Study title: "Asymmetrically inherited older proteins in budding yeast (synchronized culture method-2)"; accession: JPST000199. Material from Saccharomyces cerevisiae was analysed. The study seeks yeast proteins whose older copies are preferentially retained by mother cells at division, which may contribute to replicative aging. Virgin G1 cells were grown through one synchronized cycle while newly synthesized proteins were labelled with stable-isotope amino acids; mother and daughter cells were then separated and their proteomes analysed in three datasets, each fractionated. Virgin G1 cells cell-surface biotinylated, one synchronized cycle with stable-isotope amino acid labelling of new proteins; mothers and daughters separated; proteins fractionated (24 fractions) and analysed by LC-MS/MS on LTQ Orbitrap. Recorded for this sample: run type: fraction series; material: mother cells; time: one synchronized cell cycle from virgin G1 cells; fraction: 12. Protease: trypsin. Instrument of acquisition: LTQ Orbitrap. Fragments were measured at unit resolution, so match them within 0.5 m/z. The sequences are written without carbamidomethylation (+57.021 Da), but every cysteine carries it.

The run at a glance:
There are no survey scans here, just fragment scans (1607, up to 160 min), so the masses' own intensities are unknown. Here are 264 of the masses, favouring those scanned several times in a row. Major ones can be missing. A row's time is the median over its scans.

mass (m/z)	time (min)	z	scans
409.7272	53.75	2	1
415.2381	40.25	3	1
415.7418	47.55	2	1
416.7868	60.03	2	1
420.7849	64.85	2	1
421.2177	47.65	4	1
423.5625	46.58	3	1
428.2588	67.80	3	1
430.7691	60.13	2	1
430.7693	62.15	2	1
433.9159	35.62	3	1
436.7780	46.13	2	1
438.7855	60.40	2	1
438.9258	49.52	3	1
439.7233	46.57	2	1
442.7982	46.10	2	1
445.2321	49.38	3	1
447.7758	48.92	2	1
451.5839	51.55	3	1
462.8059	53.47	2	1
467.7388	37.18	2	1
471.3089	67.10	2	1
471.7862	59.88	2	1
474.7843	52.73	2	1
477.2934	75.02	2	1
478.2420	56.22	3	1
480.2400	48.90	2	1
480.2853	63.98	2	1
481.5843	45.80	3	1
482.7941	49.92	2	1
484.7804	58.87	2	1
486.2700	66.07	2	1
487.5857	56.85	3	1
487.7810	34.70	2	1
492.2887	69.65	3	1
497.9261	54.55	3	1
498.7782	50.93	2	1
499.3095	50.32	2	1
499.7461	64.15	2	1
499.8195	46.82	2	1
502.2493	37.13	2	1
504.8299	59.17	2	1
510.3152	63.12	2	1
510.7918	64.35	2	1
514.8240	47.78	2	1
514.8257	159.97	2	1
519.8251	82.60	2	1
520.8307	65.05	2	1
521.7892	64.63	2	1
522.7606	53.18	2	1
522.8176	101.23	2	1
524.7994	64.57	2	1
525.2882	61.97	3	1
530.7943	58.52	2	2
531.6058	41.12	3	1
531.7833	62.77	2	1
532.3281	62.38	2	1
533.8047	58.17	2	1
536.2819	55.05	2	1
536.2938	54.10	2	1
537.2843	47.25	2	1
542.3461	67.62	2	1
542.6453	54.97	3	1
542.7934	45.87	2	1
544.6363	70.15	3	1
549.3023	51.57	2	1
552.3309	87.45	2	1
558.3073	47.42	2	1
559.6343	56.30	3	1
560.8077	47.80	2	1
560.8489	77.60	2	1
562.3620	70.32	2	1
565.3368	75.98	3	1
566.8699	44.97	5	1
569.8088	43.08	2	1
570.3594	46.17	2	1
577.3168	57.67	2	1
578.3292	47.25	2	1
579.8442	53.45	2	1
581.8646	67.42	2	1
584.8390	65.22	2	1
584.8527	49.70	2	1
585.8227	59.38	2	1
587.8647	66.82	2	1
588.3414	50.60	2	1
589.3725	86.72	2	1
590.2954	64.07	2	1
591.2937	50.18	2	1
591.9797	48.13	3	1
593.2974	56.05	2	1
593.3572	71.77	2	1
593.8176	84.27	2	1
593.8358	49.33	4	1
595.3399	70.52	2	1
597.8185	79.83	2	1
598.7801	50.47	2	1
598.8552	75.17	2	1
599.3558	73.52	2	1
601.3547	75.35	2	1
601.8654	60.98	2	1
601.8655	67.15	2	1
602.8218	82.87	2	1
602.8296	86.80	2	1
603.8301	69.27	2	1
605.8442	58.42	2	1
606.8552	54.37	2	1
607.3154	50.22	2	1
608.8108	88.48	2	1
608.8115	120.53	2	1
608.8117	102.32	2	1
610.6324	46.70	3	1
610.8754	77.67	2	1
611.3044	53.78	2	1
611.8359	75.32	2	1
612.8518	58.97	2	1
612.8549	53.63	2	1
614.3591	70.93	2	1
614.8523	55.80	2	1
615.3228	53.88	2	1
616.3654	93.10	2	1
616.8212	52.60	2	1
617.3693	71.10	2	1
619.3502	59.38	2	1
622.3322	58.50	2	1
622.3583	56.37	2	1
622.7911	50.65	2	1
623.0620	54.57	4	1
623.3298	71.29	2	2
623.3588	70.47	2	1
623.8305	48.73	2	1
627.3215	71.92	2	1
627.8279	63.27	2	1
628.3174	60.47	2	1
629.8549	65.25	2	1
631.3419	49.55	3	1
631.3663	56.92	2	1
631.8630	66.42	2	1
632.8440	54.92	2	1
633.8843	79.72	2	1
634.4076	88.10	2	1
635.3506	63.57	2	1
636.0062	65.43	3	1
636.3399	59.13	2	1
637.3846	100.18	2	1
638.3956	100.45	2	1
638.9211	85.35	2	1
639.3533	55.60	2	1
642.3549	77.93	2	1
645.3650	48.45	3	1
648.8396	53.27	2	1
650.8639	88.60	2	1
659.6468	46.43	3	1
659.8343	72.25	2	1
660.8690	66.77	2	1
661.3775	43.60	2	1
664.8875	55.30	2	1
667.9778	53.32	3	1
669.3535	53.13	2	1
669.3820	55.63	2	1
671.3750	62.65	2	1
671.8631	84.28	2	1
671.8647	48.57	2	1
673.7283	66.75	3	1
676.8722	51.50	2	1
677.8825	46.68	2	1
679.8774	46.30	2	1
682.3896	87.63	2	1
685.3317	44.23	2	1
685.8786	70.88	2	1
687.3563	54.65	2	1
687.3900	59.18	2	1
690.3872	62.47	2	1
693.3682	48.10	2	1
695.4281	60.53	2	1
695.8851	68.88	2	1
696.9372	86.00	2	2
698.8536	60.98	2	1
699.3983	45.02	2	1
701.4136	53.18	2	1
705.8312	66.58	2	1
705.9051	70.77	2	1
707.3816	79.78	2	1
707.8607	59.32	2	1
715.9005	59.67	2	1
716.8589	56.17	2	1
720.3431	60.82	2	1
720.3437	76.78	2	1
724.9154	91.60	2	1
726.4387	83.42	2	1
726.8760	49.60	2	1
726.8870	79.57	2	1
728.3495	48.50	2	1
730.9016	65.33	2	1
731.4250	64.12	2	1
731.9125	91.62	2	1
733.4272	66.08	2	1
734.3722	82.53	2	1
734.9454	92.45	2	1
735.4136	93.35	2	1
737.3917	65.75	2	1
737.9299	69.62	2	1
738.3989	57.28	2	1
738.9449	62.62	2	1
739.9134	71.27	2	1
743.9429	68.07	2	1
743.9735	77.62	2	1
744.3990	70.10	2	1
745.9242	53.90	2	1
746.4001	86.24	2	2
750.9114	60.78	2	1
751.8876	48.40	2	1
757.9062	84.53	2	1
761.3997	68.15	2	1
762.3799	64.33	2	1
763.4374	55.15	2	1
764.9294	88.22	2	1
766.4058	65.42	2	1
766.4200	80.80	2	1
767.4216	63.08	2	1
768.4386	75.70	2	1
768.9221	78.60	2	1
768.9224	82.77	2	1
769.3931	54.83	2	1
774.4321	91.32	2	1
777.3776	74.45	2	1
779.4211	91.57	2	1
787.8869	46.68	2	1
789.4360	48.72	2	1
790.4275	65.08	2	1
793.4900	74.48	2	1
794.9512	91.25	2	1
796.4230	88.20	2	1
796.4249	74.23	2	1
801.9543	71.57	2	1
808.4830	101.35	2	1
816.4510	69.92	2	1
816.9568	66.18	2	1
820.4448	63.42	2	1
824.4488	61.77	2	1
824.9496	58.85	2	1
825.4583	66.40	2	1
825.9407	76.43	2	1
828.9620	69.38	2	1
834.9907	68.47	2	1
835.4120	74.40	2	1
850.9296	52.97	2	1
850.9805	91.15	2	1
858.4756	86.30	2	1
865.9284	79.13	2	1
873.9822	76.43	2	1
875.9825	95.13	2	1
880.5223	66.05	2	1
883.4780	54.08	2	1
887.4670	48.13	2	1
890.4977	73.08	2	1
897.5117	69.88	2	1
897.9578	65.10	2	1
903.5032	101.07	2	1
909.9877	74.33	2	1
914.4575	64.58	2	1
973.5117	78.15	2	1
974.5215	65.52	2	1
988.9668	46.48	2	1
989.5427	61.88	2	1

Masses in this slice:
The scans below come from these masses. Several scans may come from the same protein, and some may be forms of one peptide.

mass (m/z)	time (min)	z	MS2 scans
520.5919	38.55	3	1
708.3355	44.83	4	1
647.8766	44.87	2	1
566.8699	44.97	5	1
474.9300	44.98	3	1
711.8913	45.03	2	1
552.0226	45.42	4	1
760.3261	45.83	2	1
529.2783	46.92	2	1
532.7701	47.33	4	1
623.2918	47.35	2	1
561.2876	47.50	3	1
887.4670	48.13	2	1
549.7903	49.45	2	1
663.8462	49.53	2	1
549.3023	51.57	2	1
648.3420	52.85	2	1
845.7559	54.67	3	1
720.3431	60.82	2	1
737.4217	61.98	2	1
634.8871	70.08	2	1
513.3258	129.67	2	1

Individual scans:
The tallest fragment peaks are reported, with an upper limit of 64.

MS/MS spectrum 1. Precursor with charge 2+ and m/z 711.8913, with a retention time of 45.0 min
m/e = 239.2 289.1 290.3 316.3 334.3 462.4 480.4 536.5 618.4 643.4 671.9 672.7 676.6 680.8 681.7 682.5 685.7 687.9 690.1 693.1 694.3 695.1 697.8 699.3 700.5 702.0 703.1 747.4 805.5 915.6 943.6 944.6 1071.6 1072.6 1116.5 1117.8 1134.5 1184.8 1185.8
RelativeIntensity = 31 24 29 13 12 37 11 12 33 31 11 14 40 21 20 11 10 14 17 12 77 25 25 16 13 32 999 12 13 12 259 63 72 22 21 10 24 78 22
Proposed peptide: HTIKPVESIENR (confidence 0.99)
Fragment annotation:
703.1 → parent-H2O(2+)
943.6 → y8
1184.8 → y10
1071.6 → y9
944.6 → y8 13C
676.6 → b6
462.4 → b4-H2O
618.4 → y5
643.4 → y11(2+)
239.2 → b2
1134.5 → b10
289.1 → y2
1185.8 → y10 13C
1072.6 → y9 13C
1116.5 → b10-H2O
805.5 → b7
334.3 → b3-H2O

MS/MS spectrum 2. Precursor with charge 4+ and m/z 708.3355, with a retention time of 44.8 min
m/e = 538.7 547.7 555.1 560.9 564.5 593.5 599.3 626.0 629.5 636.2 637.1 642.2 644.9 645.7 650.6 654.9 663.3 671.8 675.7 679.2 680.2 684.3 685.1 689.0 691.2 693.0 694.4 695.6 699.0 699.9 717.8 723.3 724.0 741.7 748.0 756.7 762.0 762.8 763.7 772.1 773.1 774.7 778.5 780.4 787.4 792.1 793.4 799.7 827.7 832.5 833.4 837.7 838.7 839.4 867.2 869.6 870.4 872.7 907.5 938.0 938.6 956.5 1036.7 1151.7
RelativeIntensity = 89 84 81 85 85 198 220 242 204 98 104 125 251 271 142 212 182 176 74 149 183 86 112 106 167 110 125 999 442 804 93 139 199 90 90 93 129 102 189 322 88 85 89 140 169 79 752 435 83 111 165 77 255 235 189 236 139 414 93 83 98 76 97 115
Proposed peptide: NTTHHNNHHSQPHHDEEDVAGLIGK[+6.0201] (confidence 0.99)
Fragment annotation:
872.7 → y23(3+)
772.1 → b13(2+)
644.9 → y12(2+)
869.6 → y16(2+)
654.9 → b11(2+)
663.3 → y7
762.0 → y14(2+)
1151.7 → y11
1036.7 → y10
907.5 → y9
778.5 → y8
564.5 → y6
938.0 → y17(2+)
956.5 → b8

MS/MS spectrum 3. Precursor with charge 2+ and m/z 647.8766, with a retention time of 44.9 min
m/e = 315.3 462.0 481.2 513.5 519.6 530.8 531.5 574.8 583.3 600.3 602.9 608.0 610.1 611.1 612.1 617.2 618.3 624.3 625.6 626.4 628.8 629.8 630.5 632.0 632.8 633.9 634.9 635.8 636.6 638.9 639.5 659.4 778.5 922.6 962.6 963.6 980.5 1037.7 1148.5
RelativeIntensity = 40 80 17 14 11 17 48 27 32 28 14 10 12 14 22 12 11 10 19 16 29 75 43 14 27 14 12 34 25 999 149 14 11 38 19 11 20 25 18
Proposed peptide: EQDGSLK[+6.0201]PLPAK[+6.0201] (confidence 0.99)
Fragment annotation:
638.9 → parent-H2O(2+)
462.0 → y9(2+)
531.5 → y5
630.5 → b6
922.6 → y9
1037.7 → y10
612.1 → b6-H2O

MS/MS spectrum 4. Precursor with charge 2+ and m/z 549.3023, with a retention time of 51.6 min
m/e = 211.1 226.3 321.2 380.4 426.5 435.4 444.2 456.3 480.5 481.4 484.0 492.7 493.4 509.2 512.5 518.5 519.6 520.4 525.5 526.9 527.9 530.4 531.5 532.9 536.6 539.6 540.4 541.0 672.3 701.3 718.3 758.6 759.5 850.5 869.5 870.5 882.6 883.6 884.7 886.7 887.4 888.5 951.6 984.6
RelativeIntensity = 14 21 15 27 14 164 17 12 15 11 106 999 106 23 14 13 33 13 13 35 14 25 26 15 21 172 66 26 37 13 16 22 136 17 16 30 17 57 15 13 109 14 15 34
Proposed peptide: IPQSYENLK[+6.0201] (confidence 0.99)
Fragment annotation:
492.7 → y8(2+)
435.4 → y7-H2O(2+)
759.5 → y6
887.4 → y7
484.0 → y8-H2O(2+)
672.3 → y5
984.6 → y8
870.5 → y7-NH3
380.4 → y3
509.2 → y4
888.5 → y7 13C

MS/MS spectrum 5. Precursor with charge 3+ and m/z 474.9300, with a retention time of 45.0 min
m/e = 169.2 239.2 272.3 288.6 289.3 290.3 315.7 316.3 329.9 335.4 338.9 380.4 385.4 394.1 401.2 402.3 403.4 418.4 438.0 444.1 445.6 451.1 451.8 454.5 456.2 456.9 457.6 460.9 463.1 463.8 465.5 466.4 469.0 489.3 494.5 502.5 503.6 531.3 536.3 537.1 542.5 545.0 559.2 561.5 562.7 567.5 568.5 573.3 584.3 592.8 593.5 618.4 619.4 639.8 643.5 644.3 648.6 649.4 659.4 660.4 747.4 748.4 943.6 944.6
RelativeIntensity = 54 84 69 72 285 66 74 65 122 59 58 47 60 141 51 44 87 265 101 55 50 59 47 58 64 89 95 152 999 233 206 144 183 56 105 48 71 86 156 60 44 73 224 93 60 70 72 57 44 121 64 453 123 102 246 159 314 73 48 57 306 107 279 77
Same neutral mass as scan 1, at another charge and at about the same time. Shared peaks include scan 1's b2, y2, y5, y8 and y11(2+).
Proposed peptide: HTIKPVESIENR (confidence 0.99)
Fragment annotation:
618.4 → y5
747.4 → y6
289.3 → y2
943.6 → y8
418.4 → y3
643.5 → y11(2+)
469.0 → parent-H2O(3+)
536.3 → y9(2+)
619.4 → y5 13C
329.9 → b6-H2O(2+)
592.8 → y10(2+)
748.4 → y6 13C
494.5 → b9-H2O(2+)
438.0 → b8-H2O(2+)
403.4 → b7(2+)
531.3 → y4
239.2 → b2
944.6 → y8 13C
272.3 → y2-NH3
338.9 → b6(2+)

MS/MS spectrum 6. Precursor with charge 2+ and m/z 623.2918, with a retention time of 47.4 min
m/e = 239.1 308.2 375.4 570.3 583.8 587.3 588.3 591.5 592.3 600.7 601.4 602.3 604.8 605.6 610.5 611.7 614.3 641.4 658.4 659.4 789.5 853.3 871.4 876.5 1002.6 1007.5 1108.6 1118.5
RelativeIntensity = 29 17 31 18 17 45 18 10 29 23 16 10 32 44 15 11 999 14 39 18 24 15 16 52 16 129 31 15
Proposed peptide: HTMSMAPDVTR (confidence 0.99)
Fragment annotation:
614.3 → parent-H2O(2+)
1007.5 → y9
876.5 → y8
587.3 → y5
658.4 → y6
375.4 → y3
1108.6 → y10
239.1 → b2
789.5 → y7
871.4 → b8

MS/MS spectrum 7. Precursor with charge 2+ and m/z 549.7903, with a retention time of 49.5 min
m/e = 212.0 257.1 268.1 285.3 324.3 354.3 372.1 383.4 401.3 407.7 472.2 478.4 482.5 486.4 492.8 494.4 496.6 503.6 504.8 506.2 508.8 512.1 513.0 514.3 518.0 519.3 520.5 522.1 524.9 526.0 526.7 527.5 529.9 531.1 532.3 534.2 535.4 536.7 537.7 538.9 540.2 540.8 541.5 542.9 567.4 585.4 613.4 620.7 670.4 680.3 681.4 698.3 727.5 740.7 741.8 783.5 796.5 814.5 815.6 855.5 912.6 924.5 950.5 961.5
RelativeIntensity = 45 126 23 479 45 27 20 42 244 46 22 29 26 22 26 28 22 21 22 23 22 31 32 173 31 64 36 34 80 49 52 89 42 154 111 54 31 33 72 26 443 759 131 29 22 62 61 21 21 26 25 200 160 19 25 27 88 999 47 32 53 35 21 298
Proposed peptide: HFSNVIPER (confidence 0.99)
Fragment annotation:
814.5 → y7
540.8 → parent-H2O(2+)
285.3 → b2
961.5 → y8
401.3 → y3
698.3 → b6
514.3 → y4
727.5 → y6
257.1 → a2
796.5 → y7-H2O
585.4 → b5
613.4 → y5
815.6 → y7 13C
383.4 → y3-H2O
924.5 → b8
354.3 → b3-H2O
486.4 → b4
567.4 → b5-H2O
372.1 → b3

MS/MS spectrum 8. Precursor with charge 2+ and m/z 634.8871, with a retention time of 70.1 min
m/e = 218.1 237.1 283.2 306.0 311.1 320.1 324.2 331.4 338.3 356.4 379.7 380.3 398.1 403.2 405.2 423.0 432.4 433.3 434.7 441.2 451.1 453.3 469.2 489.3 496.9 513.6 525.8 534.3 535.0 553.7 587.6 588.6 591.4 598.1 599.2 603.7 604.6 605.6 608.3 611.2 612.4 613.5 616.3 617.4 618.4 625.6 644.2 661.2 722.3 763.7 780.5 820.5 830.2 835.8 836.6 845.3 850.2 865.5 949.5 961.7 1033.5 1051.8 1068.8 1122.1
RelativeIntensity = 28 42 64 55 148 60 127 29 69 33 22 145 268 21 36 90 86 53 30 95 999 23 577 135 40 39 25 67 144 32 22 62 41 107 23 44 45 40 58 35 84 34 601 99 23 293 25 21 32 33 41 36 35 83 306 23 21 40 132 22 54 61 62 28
Proposed peptide: none found

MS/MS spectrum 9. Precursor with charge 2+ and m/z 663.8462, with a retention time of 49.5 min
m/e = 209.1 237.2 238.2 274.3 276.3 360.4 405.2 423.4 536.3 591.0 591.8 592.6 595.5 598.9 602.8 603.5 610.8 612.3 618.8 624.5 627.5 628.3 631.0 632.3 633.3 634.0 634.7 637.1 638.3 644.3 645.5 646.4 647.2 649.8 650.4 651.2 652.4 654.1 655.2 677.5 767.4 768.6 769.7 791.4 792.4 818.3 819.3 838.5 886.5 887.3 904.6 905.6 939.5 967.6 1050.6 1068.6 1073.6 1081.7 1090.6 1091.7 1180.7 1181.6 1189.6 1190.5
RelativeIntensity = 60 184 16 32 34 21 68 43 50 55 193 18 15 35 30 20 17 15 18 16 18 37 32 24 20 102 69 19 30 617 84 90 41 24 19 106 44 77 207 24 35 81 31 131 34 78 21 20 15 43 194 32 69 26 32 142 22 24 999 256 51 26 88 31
Proposed peptide: HVWINSTENVK (confidence 0.99)
Fragment annotation:
1090.6 → y9
1091.7 → y9 13C
904.6 → y8
237.2 → b2
791.4 → y7
1189.6 → y10
939.5 → a8
405.2 → b3-H2O
209.1 → a2
1180.7 → b10
536.3 → b4
792.4 → y7 13C
905.6 → y8 13C
1190.5 → y10 13C
967.6 → b8
1181.6 → b10 13C
677.5 → y6
632.3 → b5-H2O
1073.6 → y9-NH3
838.5 → b7
650.4 → b5

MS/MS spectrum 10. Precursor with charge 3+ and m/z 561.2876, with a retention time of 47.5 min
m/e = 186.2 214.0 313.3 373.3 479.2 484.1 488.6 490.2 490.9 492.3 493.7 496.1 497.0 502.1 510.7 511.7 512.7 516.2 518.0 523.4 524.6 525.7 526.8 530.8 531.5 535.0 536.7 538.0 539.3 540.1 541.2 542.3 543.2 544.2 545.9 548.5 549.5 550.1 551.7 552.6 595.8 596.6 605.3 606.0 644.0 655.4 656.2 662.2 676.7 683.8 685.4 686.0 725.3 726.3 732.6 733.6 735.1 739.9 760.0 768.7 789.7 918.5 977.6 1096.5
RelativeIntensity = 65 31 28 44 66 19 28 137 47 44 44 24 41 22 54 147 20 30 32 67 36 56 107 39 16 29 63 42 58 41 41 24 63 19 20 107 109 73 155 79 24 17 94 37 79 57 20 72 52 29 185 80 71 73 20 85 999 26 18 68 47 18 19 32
Proposed peptide: NVVCHDSAHGILPEK[+6.0201] (confidence 0.99)
Fragment annotation:
735.1 → y13(2+)
685.4 → y12(2+)
490.2 → y13(3+)
605.3 → y5 or y11(2+)
662.2 → y6
725.3 → b6
479.2 → y9(2+)
536.7 → y10(2+)
539.3 → b10(2+)
492.3 → y4
214.0 → b2
313.3 → b3
595.8 → b11(2+)

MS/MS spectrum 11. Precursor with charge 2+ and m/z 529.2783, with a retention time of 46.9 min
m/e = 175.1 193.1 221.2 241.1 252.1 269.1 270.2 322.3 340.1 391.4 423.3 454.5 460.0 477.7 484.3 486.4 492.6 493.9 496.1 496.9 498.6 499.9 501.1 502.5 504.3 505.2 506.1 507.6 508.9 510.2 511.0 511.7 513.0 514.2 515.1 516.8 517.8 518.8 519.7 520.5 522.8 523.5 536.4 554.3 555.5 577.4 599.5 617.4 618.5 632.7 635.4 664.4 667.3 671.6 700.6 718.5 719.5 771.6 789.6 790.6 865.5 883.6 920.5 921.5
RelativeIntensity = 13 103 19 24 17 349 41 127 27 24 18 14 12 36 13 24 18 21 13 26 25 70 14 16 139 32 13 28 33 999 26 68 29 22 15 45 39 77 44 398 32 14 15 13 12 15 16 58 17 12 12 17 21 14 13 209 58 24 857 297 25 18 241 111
Proposed peptide: HMATIISER (confidence 0.99)
Fragment annotation:
789.6 → y7
520.5 → parent-H2O(2+)
269.1 → b2
790.6 → y7 13C
920.5 → y8
718.5 → y6
504.3 → y4
322.3 → b3-H2O
921.5 → y8 13C
617.4 → y5
719.5 → y6 13C
505.2 → y4 13C
340.1 → b3
865.5 → b8-H2O
486.4 → y4-H2O
771.6 → y7-H2O
241.1 → a2
667.3 → b6
618.5 → y5 13C

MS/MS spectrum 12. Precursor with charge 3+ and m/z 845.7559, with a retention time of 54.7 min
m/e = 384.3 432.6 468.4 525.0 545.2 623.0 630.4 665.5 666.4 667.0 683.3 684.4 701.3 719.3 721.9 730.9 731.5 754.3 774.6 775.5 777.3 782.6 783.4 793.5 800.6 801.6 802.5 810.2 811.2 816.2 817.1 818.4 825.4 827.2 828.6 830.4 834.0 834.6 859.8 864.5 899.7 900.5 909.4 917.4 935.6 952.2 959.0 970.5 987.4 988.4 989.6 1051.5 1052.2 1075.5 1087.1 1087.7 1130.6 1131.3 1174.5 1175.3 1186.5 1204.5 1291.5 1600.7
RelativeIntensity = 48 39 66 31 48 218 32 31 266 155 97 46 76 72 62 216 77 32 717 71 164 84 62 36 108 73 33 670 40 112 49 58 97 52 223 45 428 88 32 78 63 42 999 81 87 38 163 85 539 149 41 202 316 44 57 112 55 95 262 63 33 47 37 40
Proposed peptide: TSSSAEGVVVASESPVIAPHGSSHSR (confidence 0.99)
Fragment annotation:
909.4 → y18(2+)
774.6 → y15(2+)
810.2 → y16(2+)
987.4 → y20(2+)
666.4 → y13(2+)
1174.5 → y24(2+)
623.0 → y12(2+)
730.9 → y14(2+)
1051.5 → y21(2+)
959.0 → y19(2+)
935.6 → y9
970.5 → b11-H2O
917.4 → b10
864.5 → y8
701.3 → b8-H2O
719.3 → b8
721.9 → y14-H2O(2+)
818.4 → b9
1087.1 → y22(2+)
545.2 → b6-H2O
384.3 → y7(2+)
1204.5 → b13
1075.5 → b12
1600.7 → b17
1291.5 → b14
1186.5 → b13-H2O
630.4 → y6
859.8 → y17(2+)
525.0 → y10(2+)

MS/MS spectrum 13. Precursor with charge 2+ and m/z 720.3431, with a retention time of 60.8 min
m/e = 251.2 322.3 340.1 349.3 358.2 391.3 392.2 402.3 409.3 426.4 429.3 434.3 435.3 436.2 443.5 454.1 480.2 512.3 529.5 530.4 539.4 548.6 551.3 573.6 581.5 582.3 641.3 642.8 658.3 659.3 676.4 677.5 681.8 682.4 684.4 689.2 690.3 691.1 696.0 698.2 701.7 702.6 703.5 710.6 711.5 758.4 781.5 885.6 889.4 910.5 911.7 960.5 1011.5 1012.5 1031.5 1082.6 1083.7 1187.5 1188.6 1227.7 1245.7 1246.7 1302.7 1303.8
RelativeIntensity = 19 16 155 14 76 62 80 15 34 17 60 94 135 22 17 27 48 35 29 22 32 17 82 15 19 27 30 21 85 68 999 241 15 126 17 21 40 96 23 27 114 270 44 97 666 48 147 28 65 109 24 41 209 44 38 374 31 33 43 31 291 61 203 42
Proposed peptide: HGYATEVMAASFR (confidence 0.99)
Fragment annotation:
711.5 → parent-H2O(2+)
1082.6 → y10
1245.7 → y11
1011.5 → y9
1302.7 → y12
340.1 → b3-H2O
781.5 → y7
682.4 → y6
910.5 → y8
551.3 → y5
392.2 → y3-NH3
358.2 → b3
659.3 → b6
889.4 → b8
1246.7 → y11 13C
429.3 → b4
480.2 → y4
758.4 → b7
1012.5 → y9 13C
1303.8 → y12 13C
960.5 → b9
1031.5 → b10
512.3 → b5-H2O
409.3 → y3
1083.7 → y10 13C
1227.7 → y11-H2O
641.3 → b6-H2O
911.7 → y8 13C
322.3 → y2

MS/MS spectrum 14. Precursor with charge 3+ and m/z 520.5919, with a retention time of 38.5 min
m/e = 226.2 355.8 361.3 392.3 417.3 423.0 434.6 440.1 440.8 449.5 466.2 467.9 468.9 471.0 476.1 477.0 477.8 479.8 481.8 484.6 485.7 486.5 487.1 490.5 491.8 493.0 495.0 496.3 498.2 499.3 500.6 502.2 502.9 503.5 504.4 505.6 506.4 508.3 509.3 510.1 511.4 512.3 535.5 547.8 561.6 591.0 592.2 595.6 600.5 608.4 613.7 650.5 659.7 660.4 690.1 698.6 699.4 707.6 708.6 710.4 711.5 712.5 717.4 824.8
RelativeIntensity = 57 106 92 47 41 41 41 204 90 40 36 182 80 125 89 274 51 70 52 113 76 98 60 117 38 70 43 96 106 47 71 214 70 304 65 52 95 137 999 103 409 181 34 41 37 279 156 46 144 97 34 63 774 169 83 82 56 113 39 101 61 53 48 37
Proposed peptide: NQHLDQNPHDLTK (confidence 0.99)
Fragment annotation:
659.7 → y11(2+)
591.0 → y10(2+)
477.0 → y8(2+)
440.1 → y11(3+)
467.9 → y8-H2O(2+)
600.5 → b10(2+)
707.6 → b12(2+)
355.8 → y6(2+)
710.4 → y6
608.4 → b5
361.3 → y3
476.1 → y4
698.6 → b12-H2O(2+)
711.5 → y6 13C

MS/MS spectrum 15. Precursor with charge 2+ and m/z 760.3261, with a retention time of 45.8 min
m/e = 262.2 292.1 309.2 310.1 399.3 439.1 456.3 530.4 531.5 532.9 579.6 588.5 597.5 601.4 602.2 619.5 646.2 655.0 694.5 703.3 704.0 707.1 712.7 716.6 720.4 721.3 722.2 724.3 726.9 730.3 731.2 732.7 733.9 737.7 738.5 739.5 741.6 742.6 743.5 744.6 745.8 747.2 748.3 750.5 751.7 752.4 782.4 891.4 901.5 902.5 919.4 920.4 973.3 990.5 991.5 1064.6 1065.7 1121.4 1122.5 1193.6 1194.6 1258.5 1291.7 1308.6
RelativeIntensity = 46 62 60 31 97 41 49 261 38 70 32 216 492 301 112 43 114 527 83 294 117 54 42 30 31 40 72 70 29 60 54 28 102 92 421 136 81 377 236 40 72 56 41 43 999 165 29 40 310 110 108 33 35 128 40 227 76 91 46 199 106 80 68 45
Proposed peptide: NPDEYYHAMHSR (confidence 0.99)
Fragment annotation:
751.7 → parent-H2O(2+)
655.0 → y10(2+)
597.5 → y9(2+)
738.5 → y6
901.5 → y7
601.4 → y5
703.3 → y11(2+)
530.4 → y4
1064.6 → y8
588.5 → y9-H2O(2+)
1193.6 → y9
739.5 → y6 13C
990.5 → b8
902.5 → y7 13C
919.4 → b7
1194.6 → y9 13C
399.3 → y3
1121.4 → b9
694.5 → y11-H2O(2+)
1258.5 → b10
1065.7 → y8 13C
532.9 → y8(2+)
309.2 → b3-H2O
456.3 → b4
1122.5 → b9 13C
262.2 → y2
1308.6 → y10
439.1 → b4-NH3
991.5 → b8 13C
891.4 → a7
531.5 → y4 13C
920.4 → b7 13C
720.4 → y6-H2O
782.4 → b6

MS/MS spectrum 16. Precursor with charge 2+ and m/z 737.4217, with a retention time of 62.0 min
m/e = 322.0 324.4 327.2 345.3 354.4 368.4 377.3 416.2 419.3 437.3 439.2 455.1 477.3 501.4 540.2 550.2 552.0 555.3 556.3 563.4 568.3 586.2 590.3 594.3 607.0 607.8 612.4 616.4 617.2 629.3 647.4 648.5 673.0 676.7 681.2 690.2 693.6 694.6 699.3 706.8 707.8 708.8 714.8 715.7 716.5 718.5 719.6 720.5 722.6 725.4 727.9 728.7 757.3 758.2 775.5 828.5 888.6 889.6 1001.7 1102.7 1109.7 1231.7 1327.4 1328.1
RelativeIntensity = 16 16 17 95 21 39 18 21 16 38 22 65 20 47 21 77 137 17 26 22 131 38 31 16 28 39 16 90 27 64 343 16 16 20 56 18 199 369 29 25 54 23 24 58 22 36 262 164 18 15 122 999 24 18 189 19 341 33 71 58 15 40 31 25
Proposed peptide: EIETIIKPQFQK (confidence 0.99)
Fragment annotation:
728.7 → parent-H2O(2+)
647.4 → y5
888.6 → y7
775.5 → y6
552.0 → y9(2+)
568.3 → b5-H2O
616.4 → y10(2+)
1001.7 → y8
629.3 → y5-H2O
1102.7 → y9
501.4 → y8(2+)
1231.7 → y10
586.2 → b5
889.6 → y7 13C
699.3 → b6
648.5 → y5 13C

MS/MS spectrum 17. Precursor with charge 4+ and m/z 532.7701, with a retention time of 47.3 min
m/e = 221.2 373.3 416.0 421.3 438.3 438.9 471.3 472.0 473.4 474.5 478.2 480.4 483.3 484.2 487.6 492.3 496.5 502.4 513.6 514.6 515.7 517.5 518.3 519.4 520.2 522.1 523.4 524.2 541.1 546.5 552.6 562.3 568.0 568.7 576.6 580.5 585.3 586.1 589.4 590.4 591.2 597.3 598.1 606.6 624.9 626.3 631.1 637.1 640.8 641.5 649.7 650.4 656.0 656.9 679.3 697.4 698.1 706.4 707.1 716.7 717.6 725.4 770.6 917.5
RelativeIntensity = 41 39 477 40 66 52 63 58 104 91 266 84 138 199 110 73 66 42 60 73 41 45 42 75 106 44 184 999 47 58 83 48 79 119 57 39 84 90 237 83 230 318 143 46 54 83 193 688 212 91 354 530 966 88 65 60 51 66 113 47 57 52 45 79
Proposed peptide: TETKEQNEPKPVTGGEEVR (confidence 0.90)
Fragment annotation:
416.0 → b7(2+)
649.7 → y12(2+)
589.4 → y5 or b5
520.2 → b9-H2O(2+)
706.4 → y13(2+)

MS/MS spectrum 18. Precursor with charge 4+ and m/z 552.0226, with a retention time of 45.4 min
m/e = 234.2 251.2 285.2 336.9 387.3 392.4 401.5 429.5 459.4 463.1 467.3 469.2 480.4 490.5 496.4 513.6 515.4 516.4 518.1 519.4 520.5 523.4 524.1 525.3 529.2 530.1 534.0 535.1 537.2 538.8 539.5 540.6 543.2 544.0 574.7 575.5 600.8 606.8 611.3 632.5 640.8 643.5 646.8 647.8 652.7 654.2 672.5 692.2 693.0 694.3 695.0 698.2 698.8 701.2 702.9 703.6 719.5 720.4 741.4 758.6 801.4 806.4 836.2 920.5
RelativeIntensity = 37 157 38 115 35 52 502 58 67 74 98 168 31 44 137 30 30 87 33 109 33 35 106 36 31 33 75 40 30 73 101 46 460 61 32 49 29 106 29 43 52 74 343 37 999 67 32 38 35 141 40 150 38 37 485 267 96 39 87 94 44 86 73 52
Proposed peptide: IHHFHEPMLHNSSEEQVK[+6.0201] (confidence 0.99)
Fragment annotation:
652.7 → y16(3+)
401.5 → b6(2+)
702.9 → y12(2+)
469.2 → y12(3+)
251.2 → b2
698.2 → y17(3+)
336.9 → b5(2+)
606.8 → y15(3+)
801.4 → b6
672.5 → b5

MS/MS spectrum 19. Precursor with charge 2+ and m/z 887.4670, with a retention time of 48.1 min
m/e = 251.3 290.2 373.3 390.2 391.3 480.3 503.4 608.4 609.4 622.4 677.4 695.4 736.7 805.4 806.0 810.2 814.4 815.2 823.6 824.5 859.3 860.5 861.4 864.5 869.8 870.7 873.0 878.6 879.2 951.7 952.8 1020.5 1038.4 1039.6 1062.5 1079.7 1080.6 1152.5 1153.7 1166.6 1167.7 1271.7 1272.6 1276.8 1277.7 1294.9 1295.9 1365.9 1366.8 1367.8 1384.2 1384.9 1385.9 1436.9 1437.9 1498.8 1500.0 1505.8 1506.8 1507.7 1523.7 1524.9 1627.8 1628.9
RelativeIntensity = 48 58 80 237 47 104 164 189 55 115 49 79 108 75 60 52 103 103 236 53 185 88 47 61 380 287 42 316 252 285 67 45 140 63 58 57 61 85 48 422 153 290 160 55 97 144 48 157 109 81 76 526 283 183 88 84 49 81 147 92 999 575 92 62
Proposed peptide: HISAAQSQSQNLINEK[+6.0201] (confidence 0.99)
Fragment annotation:
1523.7 → y14
1524.9 → y14 13C
1166.6 → y10
878.6 → parent-H2O(2+)
951.7 → y8
823.6 → b8
608.4 → b6
1436.9 → y13
1365.9 → y12
1167.7 → y10 13C
1506.8 → y14-NH3
1294.9 → y11
1038.4 → b10
622.4 → y5
1366.8 → y12 13C
736.7 → y6
480.3 → b5
1277.7 → y11-NH3
1507.7 → y14-NH3 13C
1437.9 → y13 13C
1152.5 → b11
1505.8 → y14-H2O
695.4 → b7
805.4 → b8-H2O
952.8 → y8 13C
1039.6 → b10 13C
864.5 → y7
1062.5 → y9-NH3
1079.7 → y9
609.4 → b6 13C
1276.8 → y11-H2O
824.5 → b8 13C
810.2 → y15-H2O(2+)
677.4 → b7-H2O
251.3 → b2
1295.9 → y11 13C
1153.7 → b11 13C
1020.5 → b10-H2O

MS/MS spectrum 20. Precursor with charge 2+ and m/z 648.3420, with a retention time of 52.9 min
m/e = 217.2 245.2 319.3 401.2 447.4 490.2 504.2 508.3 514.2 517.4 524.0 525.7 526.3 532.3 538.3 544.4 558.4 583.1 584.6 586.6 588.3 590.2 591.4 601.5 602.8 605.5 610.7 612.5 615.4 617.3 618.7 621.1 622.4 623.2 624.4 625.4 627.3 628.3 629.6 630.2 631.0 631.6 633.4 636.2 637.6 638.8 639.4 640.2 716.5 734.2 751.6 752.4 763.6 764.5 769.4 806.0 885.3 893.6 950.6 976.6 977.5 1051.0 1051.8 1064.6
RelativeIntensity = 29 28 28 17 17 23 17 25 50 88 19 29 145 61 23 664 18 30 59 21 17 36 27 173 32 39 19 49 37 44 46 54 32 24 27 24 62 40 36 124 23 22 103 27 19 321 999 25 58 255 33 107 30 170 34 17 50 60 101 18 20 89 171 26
Proposed peptide: IMTGELTPQSGR[+6.0201] (confidence 0.65)
Fragment annotation:
639.4 → parent-H2O(2+)
1051.8 → y10
764.5 → y7
526.3 → y10(2+)
633.4 → y6-H2O
950.6 → y9
517.4 → y10-H2O(2+)
627.3 → b6-H2O
532.3 → b5
893.6 → y8
217.2 → a2
245.2 → b2

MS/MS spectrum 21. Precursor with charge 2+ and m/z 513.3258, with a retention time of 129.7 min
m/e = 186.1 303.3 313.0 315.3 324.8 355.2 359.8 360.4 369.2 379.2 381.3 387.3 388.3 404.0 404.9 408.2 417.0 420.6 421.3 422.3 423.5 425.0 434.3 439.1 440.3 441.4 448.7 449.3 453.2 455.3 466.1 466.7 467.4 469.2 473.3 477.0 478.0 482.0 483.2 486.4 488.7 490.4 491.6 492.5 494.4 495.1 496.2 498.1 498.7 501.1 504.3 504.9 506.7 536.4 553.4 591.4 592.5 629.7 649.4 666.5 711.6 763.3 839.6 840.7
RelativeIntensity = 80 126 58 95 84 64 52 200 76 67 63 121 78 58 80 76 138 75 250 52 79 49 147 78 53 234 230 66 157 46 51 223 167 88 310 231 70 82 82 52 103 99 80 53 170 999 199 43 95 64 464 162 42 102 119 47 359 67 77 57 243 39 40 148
Proposed peptide: unidentified

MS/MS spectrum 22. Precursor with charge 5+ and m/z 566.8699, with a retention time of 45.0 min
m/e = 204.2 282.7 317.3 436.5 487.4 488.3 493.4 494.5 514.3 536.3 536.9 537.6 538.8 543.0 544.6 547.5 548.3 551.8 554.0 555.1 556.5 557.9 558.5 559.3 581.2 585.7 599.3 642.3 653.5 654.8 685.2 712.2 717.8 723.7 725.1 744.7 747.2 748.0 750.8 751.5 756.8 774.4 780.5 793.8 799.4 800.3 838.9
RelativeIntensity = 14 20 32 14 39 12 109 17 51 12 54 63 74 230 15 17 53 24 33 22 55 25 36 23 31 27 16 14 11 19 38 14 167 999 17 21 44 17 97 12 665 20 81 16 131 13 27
Proposed peptide: NTTHHNNHHSQPHHDEEDVAGLIGK[+6.0201] (confidence 0.90)
Fragment annotation:
723.7 → b18(3+)
756.8 → b19(3+)
799.4 → b21(3+)
493.4 → y5
780.5 → b20(3+)
317.3 → b3
494.5 → y5 13C

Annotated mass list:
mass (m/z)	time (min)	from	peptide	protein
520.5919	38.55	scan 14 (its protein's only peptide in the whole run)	NQHLDQNPHDLTK	IPI1 (rests on one peptide)
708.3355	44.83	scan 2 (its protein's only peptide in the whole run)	NTTHHNNHHSQPHHDEEDVAGLIGK[+6.0201]	ABF1 (rests on one peptide)
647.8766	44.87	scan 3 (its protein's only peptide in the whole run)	EQDGSLK[+6.0201]PLPAK[+6.0201]	ALA1 (rests on one peptide)
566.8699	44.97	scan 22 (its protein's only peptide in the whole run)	NTTHHNNHHSQPHHDEEDVAGLIGK[+6.0201]	ABF1 (rests on one peptide)
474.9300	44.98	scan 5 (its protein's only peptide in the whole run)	HTIKPVESIENR	SGT1 (rests on one peptide)
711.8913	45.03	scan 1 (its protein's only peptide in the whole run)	HTIKPVESIENR	SGT1 (rests on one peptide)
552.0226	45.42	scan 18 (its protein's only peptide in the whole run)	IHHFHEPMLHNSSEEQVK[+6.0201]	PEX15 (rests on one peptide)
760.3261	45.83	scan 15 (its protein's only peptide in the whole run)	NPDEYYHAMHSR	UTP11 (rests on one peptide)
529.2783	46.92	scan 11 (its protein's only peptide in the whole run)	HMATIISER	POC4 (rests on one peptide)
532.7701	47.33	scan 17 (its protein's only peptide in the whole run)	TETKEQNEPKPVTGGEEVR	YIL161W (rests on one peptide)
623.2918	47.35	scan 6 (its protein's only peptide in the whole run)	HTMSMAPDVTR	ORC2 (rests on one peptide)
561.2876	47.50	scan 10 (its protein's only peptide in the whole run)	NVVCHDSAHGILPEK[+6.0201]	TRM732 (rests on one peptide)
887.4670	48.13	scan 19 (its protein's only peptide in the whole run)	HISAAQSQSQNLINEK[+6.0201]	SKN1 (rests on one peptide)
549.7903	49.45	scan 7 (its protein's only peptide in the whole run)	HFSNVIPER	BUD3 (rests on one peptide)
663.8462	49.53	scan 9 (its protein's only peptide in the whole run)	HVWINSTENVK	CDC15 (rests on one peptide)
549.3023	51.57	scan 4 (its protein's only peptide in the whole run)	IPQSYENLK[+6.0201]	HRI1 (rests on one peptide)
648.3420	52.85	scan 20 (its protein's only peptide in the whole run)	IMTGELTPQSGR[+6.0201] (uncertain)	ARB1, if the peptide is right (rests on one peptide)
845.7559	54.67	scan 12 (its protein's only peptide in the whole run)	TSSSAEGVVVASESPVIAPHGSSHSR	PHO4 (rests on one peptide)
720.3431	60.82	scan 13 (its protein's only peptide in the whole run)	HGYATEVMAASFR	NQM1 (rests on one peptide)
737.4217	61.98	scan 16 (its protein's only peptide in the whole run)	EIETIIKPQFQK	PRI2 (rests on one peptide)
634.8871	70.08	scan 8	unassigned	-
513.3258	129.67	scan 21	unassigned	-